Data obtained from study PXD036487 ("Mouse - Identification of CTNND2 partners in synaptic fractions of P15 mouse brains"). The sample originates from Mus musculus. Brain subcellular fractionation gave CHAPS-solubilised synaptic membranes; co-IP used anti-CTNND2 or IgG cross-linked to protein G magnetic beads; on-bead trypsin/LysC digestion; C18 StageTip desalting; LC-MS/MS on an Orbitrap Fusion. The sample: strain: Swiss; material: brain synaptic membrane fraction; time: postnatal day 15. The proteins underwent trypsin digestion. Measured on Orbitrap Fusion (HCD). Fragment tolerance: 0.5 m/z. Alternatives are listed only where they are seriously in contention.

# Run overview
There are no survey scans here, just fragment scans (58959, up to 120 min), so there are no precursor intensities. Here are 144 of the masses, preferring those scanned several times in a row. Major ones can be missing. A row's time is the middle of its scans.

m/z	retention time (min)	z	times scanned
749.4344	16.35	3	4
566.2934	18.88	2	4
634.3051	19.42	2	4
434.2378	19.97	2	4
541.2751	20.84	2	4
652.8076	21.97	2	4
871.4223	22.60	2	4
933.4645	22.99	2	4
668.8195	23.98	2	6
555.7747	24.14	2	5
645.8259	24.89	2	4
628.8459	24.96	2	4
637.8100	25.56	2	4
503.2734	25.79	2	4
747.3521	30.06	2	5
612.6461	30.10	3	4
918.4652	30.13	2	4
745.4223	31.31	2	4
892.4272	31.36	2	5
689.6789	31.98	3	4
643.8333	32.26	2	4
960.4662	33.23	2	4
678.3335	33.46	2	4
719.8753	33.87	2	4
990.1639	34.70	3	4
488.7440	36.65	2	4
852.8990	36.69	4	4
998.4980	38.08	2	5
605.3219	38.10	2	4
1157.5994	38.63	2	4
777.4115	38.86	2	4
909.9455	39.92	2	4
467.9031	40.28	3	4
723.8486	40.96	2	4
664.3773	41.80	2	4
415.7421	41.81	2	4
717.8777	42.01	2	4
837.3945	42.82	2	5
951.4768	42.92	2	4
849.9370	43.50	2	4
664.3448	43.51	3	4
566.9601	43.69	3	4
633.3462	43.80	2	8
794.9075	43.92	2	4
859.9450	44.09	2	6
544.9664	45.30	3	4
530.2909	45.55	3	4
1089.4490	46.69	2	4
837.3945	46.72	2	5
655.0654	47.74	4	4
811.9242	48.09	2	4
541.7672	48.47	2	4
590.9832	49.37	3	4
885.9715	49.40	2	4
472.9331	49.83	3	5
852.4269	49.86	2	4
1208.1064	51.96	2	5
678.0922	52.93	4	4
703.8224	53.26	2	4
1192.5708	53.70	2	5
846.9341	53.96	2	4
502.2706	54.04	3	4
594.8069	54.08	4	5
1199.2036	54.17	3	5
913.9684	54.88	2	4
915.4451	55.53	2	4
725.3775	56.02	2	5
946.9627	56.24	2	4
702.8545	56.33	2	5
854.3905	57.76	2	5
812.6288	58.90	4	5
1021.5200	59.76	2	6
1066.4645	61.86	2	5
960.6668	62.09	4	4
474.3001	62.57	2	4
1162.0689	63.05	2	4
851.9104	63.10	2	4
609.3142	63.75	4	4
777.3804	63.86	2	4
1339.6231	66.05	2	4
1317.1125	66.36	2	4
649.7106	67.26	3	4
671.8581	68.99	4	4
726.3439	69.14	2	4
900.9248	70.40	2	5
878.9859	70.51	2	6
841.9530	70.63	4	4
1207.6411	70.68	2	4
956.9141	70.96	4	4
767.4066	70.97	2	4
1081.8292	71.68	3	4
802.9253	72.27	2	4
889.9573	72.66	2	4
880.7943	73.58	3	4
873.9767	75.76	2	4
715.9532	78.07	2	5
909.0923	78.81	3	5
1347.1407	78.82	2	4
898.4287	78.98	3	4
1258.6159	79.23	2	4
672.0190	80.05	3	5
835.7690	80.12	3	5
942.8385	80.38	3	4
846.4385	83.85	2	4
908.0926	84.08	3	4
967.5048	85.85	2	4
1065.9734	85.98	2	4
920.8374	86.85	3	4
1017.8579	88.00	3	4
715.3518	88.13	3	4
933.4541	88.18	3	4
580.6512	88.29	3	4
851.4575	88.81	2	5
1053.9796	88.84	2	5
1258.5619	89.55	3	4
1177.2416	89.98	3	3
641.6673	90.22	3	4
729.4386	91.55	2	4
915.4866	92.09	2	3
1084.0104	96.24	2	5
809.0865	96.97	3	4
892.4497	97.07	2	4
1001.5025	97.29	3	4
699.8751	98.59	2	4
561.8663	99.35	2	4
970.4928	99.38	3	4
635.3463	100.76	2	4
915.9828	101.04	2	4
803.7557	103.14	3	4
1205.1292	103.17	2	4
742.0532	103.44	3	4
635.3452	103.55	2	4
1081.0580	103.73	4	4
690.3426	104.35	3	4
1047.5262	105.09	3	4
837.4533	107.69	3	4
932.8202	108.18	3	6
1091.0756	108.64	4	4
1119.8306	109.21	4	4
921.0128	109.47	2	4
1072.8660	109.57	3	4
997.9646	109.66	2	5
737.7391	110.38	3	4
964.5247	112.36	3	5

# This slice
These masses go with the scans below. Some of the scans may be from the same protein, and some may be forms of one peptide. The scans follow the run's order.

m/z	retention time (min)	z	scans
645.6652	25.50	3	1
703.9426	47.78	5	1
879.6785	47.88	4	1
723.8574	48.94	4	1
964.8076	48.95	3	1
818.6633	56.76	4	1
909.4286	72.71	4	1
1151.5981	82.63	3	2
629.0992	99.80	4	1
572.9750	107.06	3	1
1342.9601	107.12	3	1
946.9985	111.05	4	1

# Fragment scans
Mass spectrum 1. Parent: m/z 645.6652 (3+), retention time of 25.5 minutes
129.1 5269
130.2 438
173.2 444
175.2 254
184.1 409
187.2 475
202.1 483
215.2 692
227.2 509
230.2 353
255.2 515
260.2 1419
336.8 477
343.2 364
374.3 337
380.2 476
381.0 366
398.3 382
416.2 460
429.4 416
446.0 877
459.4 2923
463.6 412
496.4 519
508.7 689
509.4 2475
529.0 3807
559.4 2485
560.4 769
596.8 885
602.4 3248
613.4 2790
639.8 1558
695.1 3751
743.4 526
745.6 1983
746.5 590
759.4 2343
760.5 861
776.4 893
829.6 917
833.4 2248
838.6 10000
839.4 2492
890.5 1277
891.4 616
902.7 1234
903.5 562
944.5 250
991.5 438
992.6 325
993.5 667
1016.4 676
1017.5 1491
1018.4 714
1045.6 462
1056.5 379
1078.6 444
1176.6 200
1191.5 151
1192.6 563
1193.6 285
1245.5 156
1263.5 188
Potential peptides:
- MKGETPVNSTMSIGQARK (confidence 99%)
Peak annotations: 129.1 = y1-H2O; 260.2 = b2; 336.8 = y6 2+; 374.3 = y3; 380.2 = y7 2+; 446.0 = y8 2+ or b4; 496.4 = y9 2+; 559.4 = y5; 560.4 = y5 M+1; 596.8 = y11 2+; 602.4 = y17 3+; 639.8 = p-H2O 3+; 695.1 = y13 2+; 743.4 = b7; 745.6 = y14 2+; 759.4 = y7; 760.5 = y7 M+1; 829.6 = y16-H2O 2+; 838.6 = y16 2+; 890.5 = y8; 891.4 = y8 M+1; 902.7 = y17 2+; 944.5 = b9; 991.5 = y9; 992.6 = y9 M+1; 1045.6 = b10; 1078.6 = y10; 1176.6 = b11; 1192.6 = y11; 1193.6 = y11 M+1; 1245.5 = b12-H2O; 1263.5 = b12

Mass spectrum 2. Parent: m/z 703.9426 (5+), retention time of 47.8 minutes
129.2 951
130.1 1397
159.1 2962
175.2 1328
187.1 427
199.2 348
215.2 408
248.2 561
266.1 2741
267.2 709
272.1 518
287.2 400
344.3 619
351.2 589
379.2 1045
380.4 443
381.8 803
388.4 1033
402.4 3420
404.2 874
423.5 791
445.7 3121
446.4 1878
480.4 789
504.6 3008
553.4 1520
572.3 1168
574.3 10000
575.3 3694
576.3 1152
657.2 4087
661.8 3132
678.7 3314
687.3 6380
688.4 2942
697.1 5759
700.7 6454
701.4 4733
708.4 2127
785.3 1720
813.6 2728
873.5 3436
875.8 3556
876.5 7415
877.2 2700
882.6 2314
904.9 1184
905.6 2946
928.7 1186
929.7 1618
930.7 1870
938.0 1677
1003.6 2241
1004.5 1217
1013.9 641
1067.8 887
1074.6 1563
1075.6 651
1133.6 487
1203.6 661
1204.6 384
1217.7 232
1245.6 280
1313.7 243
Potential peptides:
- AGHLTSVHSPEEHKFINSFGHENSWIGLNDR (confidence 99%)
Peak annotations: 129.2 = b2; 159.1 = imm(W); 175.2 = y1; 248.2 = b3-H2O; 266.1 = b3; 272.1 = y2-H2O; 344.3 = y6 2+; 351.2 = a4; 379.2 = b4; 402.4 = b8 2+; 404.2 = y3; 445.7 = b9 2+; 480.4 = b5; 553.4 = b15 3+; 574.3 = y5; 575.3 = y5 M+1; 687.3 = y6; 688.4 = y6 M+1; 700.7 = p-H2O 5+; 785.3 = b8-H2O; 873.5 = y7; 876.5 = y22 3+; 877.2 = b16-H2O 2+; 1003.6 = y17 2+; 1067.8 = y18 2+; 1074.6 = y9; 1075.6 = y9 M+1; 1203.6 = y10; 1204.6 = y10 M+1; 1217.7 = a12; 1245.6 = b12

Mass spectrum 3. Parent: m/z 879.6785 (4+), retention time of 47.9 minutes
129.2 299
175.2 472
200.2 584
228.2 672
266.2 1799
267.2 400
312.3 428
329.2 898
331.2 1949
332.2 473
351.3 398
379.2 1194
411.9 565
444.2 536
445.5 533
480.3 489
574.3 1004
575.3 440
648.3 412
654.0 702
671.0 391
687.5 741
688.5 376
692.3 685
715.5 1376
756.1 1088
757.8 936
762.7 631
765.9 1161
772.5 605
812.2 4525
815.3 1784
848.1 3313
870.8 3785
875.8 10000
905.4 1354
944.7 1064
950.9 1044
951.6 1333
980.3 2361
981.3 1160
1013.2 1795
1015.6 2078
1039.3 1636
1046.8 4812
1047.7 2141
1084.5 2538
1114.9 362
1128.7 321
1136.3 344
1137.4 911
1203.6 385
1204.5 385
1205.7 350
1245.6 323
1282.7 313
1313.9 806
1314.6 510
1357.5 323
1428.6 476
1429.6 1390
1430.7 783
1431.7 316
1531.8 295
The same neutral mass as scan 2, at another charge and at about the same time. Recurring here: that scan's b3, b4, b5, b12, y1, y5, y6 and y10.
Potential peptides:
- AGHLTSVHSPEEHKFINSFGHENSWIGLNDR (confidence 99%)
Peak annotations: 129.2 = b2; 175.2 = y1; 266.2 = b3; 351.3 = a4; 379.2 = b4; 480.3 = b5; 574.3 = y5; 575.3 = y5 M+1; 648.3 = b7-H2O; 671.0 = y11 2+; 687.5 = y6; 688.5 = y6 M+1; 756.1 = b14 2+; 757.8 = y19 3+; 905.4 = y23 3+; 950.9 = y24 3+; 1013.2 = y26 3+; 1046.8 = y27 3+; 1084.5 = y28 3+; 1136.3 = y19 2+; 1203.6 = y10; 1245.6 = b12; 1313.9 = y22 2+; 1357.5 = y23 2+

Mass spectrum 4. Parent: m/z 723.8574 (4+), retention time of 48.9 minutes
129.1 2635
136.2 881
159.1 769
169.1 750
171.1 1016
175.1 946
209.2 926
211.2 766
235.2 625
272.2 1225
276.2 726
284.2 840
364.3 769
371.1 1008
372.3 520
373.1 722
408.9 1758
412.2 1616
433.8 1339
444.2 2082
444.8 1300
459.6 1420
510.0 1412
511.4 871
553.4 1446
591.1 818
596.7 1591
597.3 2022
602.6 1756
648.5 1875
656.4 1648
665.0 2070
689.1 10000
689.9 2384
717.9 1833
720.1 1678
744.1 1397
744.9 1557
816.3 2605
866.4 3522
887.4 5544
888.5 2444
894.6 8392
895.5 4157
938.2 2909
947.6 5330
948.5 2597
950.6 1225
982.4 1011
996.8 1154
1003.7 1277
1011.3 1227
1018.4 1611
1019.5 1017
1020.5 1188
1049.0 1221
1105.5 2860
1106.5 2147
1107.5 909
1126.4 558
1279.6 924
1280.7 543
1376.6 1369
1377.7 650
Potential peptides:
- RSFLGSPAAMSPADQPPSTQPLAEGSHR (confidence 90%)
Peak annotations: 129.1 = a1; 175.1 = y1; 364.3 = b7-H2O 2+; 408.9 = b8 2+; 433.8 = y8 2+; 444.2 = b9 2+; 510.0 = b10 2+; 553.4 = b11 2+; 596.7 = y17 3+; 648.5 = b6; 689.1 = y13 2+; 816.3 = b8; 866.4 = y8; 887.4 = b9; 888.5 = b9 M+1; 894.6 = y17 2+; 938.2 = y18 2+; 1003.7 = y19 2+; 1018.4 = b10; 1019.5 = b10 M+1; 1105.5 = b11; 1106.5 = b11 M+1; 1279.6 = y12; 1280.7 = y12 M+1; 1376.6 = y13; 1377.7 = y13 M+1

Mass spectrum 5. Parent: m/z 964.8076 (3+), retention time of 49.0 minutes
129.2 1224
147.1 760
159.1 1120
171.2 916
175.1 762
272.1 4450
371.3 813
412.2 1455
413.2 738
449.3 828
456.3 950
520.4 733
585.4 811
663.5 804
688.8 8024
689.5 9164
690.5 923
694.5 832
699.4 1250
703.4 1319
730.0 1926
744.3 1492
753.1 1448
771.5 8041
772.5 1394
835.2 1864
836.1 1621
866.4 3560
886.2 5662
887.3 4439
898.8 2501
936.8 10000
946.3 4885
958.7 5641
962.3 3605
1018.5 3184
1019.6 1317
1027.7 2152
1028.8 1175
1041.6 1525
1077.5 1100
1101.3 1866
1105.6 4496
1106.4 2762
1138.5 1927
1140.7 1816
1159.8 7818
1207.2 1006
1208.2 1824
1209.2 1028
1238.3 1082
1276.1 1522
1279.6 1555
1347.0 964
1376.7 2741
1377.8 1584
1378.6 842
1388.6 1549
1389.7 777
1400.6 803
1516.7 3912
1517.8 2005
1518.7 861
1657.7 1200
Same neutral mass as scan 4, at another charge and at about the same time. The peaks in common include that scan's b10, b11, y1, y8, y12, y13 and y13 2+.
Potential peptides:
- RSFLGSPAAMSPADQPPSTQPLAEGSHR (confidence 90%)
Peak annotations: 175.1 = y1; 456.3 = y4; 688.8 = y13 2+; 753.1 = y14 2+; 866.4 = y8; 958.7 = p-H2O 3+; 1018.5 = b10; 1019.6 = b10 M+1; 1077.5 = y10-H2O or a11; 1105.6 = b11; 1106.4 = b11 M+1; 1279.6 = y12; 1376.7 = y13; 1377.8 = y13 M+1; 1388.6 = b14; 1389.7 = b14 M+1; 1516.7 = b15; 1517.8 = b15 M+1

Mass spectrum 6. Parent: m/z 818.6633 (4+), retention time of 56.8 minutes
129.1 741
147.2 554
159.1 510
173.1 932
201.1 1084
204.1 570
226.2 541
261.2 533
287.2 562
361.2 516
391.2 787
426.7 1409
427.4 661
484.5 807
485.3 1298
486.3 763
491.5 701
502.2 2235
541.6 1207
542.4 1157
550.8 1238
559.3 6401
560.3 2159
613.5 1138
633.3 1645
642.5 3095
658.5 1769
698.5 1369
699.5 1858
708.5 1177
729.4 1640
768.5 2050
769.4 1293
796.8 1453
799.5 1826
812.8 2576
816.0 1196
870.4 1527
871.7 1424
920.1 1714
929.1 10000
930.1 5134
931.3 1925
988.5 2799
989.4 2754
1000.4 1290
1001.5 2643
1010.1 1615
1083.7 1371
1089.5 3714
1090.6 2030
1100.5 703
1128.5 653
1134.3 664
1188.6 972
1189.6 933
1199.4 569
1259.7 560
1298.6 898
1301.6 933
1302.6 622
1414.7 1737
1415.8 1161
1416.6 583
Potential peptides:
- RVTAAEATAETGSGLPGAGSDLAVTGSDAVGPGSGGK (confidence 90%)
Peak annotations: 147.2 = y1; 204.1 = y2; 261.2 = y3; 485.3 = y6-NH3; 502.2 = y6; 559.3 = y7; 560.3 = y7 M+1; 658.5 = y8; 699.5 = b7; 708.5 = b15 2+; 729.4 = y9; 920.1 = y22-H2O 2+; 929.1 = y22 2+; 988.5 = y12; 1000.4 = b10; 1089.5 = y13; 1090.6 = y13 M+1; 1188.6 = y14; 1259.7 = y15; 1298.6 = b29-H2O 2+

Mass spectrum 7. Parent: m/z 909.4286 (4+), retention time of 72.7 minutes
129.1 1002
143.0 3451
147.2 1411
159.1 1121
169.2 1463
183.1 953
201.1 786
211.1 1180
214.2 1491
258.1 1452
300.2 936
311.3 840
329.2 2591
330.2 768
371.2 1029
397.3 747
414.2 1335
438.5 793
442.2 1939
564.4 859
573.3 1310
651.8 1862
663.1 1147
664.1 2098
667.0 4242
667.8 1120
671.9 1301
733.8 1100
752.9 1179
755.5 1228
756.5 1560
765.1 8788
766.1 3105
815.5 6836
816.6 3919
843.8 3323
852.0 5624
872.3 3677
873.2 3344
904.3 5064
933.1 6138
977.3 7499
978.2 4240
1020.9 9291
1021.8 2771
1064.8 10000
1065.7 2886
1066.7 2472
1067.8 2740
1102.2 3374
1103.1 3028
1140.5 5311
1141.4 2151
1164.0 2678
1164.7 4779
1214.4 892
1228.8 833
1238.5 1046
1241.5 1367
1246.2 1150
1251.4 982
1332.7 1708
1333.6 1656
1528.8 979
Potential peptides:
- AAADLMTYCDAHACEDPLITPVPTSENPFREKK picked at isotope +1 (confidence 70%)
- AAADLMTYCDAHACEDPLITPVPTSEN(deam)PFREKK (confidence 20%)
The 1 Da shift has two readings: isotope or deamidation.
Peak annotations (top candidate): 129.1 = y1-H2O; 143.0 = b2; 147.2 = y1; 214.2 = b3; 258.1 = y2-NH3; 311.3 = b4-H2O; 329.2 = b4; 414.2 = a5; 442.2 = b5; 573.3 = b6; 651.8 = y17 3+; 667.0 = y11 2+; 765.1 = y13 2+; 815.5 = y14 2+; 872.3 = y15 2+; 933.1 = y25 3+; 977.3 = y17 2+; 1102.2 = b21 2+; 1164.7 = y31 3+; 1241.5 = b24-H2O 2+; 1332.7 = y11; 1333.6 = y11 M+1; 1528.8 = y13

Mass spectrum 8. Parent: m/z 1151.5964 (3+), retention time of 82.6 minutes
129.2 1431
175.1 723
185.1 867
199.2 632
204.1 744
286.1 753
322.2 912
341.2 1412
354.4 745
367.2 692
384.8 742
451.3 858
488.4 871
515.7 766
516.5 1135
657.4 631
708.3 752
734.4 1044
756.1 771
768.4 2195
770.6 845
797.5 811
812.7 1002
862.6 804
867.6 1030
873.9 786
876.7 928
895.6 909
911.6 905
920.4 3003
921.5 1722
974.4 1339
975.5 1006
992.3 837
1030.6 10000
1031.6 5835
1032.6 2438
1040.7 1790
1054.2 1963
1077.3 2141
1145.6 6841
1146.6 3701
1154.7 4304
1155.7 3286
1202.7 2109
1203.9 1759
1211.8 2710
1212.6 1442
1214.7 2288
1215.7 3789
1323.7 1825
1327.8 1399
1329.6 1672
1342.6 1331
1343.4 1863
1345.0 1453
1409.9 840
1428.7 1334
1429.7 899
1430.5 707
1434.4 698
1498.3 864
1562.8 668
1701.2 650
Potential peptides:
- QTVNRGGGGFGGGPGPGGLQSGQTIALPAQGLIEFR picked at isotope +1 (confidence 90%)
Peak annotations: 175.1 = y1; 322.2 = y2; 451.3 = y3; 515.7 = y9 2+; 516.5 = b11 2+; 734.4 = y6; 756.1 = b18 2+; 770.6 = b8; 812.7 = b19 2+; 862.6 = y7; 867.6 = b20-H2O 2+; 876.7 = b20 2+; 920.4 = b21 2+; 974.4 = b10; 975.5 = b10 M+1; 1030.6 = y9; 1054.2 = b24-H2O 2+; 1077.3 = y21 2+; 1211.8 = b27 2+; 1214.7 = y11; 1327.8 = y12; 1428.7 = y13; 1429.7 = y13 M+1; 1701.2 = y16

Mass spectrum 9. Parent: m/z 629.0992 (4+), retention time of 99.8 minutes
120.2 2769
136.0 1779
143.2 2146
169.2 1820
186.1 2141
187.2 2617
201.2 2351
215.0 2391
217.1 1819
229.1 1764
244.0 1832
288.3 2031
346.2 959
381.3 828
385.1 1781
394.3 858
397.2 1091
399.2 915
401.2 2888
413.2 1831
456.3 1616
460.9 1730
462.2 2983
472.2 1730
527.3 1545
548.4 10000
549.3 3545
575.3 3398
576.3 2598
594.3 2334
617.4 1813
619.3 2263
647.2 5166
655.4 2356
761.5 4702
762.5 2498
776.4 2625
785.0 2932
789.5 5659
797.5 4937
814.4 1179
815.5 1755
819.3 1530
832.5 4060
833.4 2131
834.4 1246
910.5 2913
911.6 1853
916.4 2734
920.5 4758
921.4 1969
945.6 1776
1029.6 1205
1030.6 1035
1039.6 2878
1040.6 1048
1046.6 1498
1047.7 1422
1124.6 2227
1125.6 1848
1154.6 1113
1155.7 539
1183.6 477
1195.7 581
Potential peptides:
- GLLRVEELEDQGQTLANVFILR (confidence 99%)
Peak annotations: 120.2 = imm(F); 201.2 = y3 2+; 288.3 = y2; 381.3 = y6 2+; 399.2 = b7 2+; 401.2 = y3; 548.4 = y4; 549.3 = y4 M+1; 761.5 = y6; 762.5 = y6 M+1; 785.0 = b14 2+; 797.5 = b7; 815.5 = y7-NH3; 832.5 = y7; 833.4 = y7 M+1; 910.5 = b8; 911.6 = b8 M+1; 945.6 = y8; 1029.6 = y9-NH3; 1039.6 = b9; 1040.6 = b9 M+1; 1046.6 = y9; 1154.6 = b10; 1155.7 = b10 M+1

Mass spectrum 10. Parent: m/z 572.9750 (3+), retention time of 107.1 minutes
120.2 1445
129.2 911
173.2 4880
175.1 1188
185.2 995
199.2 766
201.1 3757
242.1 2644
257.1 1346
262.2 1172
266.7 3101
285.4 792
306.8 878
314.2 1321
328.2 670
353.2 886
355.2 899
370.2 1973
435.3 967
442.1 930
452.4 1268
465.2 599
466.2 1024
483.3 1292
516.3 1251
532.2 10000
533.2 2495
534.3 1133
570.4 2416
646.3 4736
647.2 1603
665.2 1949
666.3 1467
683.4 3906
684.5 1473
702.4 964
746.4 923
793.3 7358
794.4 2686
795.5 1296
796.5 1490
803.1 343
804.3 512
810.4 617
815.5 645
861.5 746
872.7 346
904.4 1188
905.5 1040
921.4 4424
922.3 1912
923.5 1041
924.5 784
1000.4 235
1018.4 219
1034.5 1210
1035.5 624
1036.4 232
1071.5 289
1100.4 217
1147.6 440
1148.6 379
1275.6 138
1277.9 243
Potential peptides:
- SLIQQLLQFNPMER (confidence 99%)
Peak annotations: 120.2 = imm(F); 173.2 = a2; 175.1 = y1; 201.1 = b2; 266.7 = y4 2+; 314.2 = b3; 435.3 = y3; 442.1 = b4; 452.4 = y7-H2O 2+; 532.2 = y4; 533.2 = y4 M+1; 570.4 = b5; 646.3 = y5; 647.2 = y5 M+1; 683.4 = b6; 684.5 = b6 M+1; 702.4 = y11 2+; 793.3 = y6; 794.4 = y6 M+1; 796.5 = b7; 815.5 = y13 2+; 921.4 = y7; 922.3 = y7 M+1; 1034.5 = y8; 1035.5 = y8 M+1; 1071.5 = b9; 1147.6 = y9; 1148.6 = y9 M+1; 1275.6 = y10

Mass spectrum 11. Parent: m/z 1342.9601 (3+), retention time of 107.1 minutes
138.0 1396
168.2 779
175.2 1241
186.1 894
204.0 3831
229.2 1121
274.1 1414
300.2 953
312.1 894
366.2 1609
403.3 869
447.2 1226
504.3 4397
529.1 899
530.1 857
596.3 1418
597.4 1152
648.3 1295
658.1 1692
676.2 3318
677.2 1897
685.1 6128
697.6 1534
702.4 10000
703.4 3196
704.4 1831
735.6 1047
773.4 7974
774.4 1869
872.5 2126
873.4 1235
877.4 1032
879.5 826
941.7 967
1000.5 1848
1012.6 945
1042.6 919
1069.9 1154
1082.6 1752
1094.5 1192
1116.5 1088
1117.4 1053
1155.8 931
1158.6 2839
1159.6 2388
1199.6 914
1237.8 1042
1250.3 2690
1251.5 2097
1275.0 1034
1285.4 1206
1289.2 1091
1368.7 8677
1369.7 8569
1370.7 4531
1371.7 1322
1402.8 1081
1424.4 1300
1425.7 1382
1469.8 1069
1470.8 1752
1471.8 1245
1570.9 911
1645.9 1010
Potential peptides:
- WLFTGAPSSM(ox)GVSSPSDMGVDMEATTPLGTQVAPTPTMR (confidence 80%)
- WLFTGAPSSMGVSSPSDMGVDM(ox)EATTPLGTQVAPTPTMR (confidence 5%)
Too few site-determining ions to place the modification firmly.
Peak annotations (top candidate): 175.2 = y1; 204.0 = y3 2+; 300.2 = b2; 447.2 = b3; 504.3 = y4; 648.3 = a6; 676.2 = b6; 677.2 = b6 M+1; 685.1 = y13 2+; 702.4 = y6; 703.4 = y6 M+1; 735.6 = y14 2+; 773.4 = y7 or b7; 872.5 = y8; 873.4 = y8 M+1; 1000.5 = y9; 1094.5 = b10; 1158.6 = y11; 1159.6 = y11 M+1; 1368.7 = y13; 1369.7 = y13 M+1; 1469.8 = y14; 1570.9 = y15

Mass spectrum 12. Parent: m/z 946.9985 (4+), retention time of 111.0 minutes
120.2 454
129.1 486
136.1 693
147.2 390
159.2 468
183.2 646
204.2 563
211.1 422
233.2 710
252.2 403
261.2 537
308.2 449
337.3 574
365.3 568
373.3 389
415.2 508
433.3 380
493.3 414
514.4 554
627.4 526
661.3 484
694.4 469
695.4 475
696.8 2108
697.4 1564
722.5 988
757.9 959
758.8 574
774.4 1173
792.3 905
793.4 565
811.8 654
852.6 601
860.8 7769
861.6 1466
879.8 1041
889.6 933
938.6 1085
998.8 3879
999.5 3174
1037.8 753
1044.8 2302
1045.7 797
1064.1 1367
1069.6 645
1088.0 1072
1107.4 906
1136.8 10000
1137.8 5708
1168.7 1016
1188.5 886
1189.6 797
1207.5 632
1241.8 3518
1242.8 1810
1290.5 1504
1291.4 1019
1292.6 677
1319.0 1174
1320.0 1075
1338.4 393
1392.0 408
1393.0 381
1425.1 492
Potential peptides:
- IFSEESVPLFGPPLPSPPVFTDHQEFRDFLLVK (confidence 90%)
Peak annotations: 120.2 = imm(F); 129.1 = y1-H2O; 147.2 = y1; 233.2 = a2; 261.2 = b2; 696.8 = y17 3+; 774.4 = b7-H2O or y12 2+; 792.3 = b7; 793.4 = b7 M+1; 860.8 = y22 3+; 879.8 = y23 3+; 998.8 = y26 3+; 1044.8 = y17 2+; 1069.6 = b20 2+; 1088.0 = y18 2+; 1136.8 = y19 2+; 1168.7 = b22-H2O 2+; 1188.5 = b11-H2O; 1189.6 = b11-H2O M+1; 1241.8 = y21 2+; 1290.5 = y22 2+; 1319.0 = y23 2+

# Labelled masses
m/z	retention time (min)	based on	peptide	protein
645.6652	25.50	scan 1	MKGETPVNSTMSIGQARK	Gng3
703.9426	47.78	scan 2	AGHLTSVHSPEEHKFINSFGHENSWIGLNDR	Ncan
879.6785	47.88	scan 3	AGHLTSVHSPEEHKFINSFGHENSWIGLNDR	Ncan
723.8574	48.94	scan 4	RSFLGSPAAMSPADQPPSTQPLAEGSHR	Camsap1
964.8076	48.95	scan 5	RSFLGSPAAMSPADQPPSTQPLAEGSHR	Camsap1
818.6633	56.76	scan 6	RVTAAEATAETGSGLPGAGSDLAVTGSDAVGPGSGGK	Akap17a
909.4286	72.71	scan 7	AAADLMTYCDAHACEDPLITPVPTSENPFREKK picked at isotope +1 (uncertain)	Gng3
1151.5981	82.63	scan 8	QTVNRGGGGFGGGPGPGGLQSGQTIALPAQGLIEFR picked at isotope +1	Purb
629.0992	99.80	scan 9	GLLRVEELEDQGQTLANVFILR	Ngef
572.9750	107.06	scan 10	SLIQQLLQFNPMER	Rps6kc1
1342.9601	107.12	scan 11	WLFTGAPSSM(ox)GVSSPSDMGVDMEATTPLGTQVAPTPTMR (site uncertain)	Ncan
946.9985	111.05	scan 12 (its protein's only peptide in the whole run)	IFSEESVPLFGPPLPSPPVFTDHQEFRDFLLVK	Garnl3 (rests on one peptide)

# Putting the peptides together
- Scans 1 and 7: 2 peptides of Guanine nucleotide-binding protein G(I)/G(S)/G(O) subunit gamma-3 (Gng3, P63216). These scans cover residues 1-18 and 37-69 of its 75 residues.
- Scans 2, 3 and 11: 2 peptides of Neurocan core protein (Ncan, P55066). These scans cover residues 446-484 and 1072-1102 of its 1268 residues.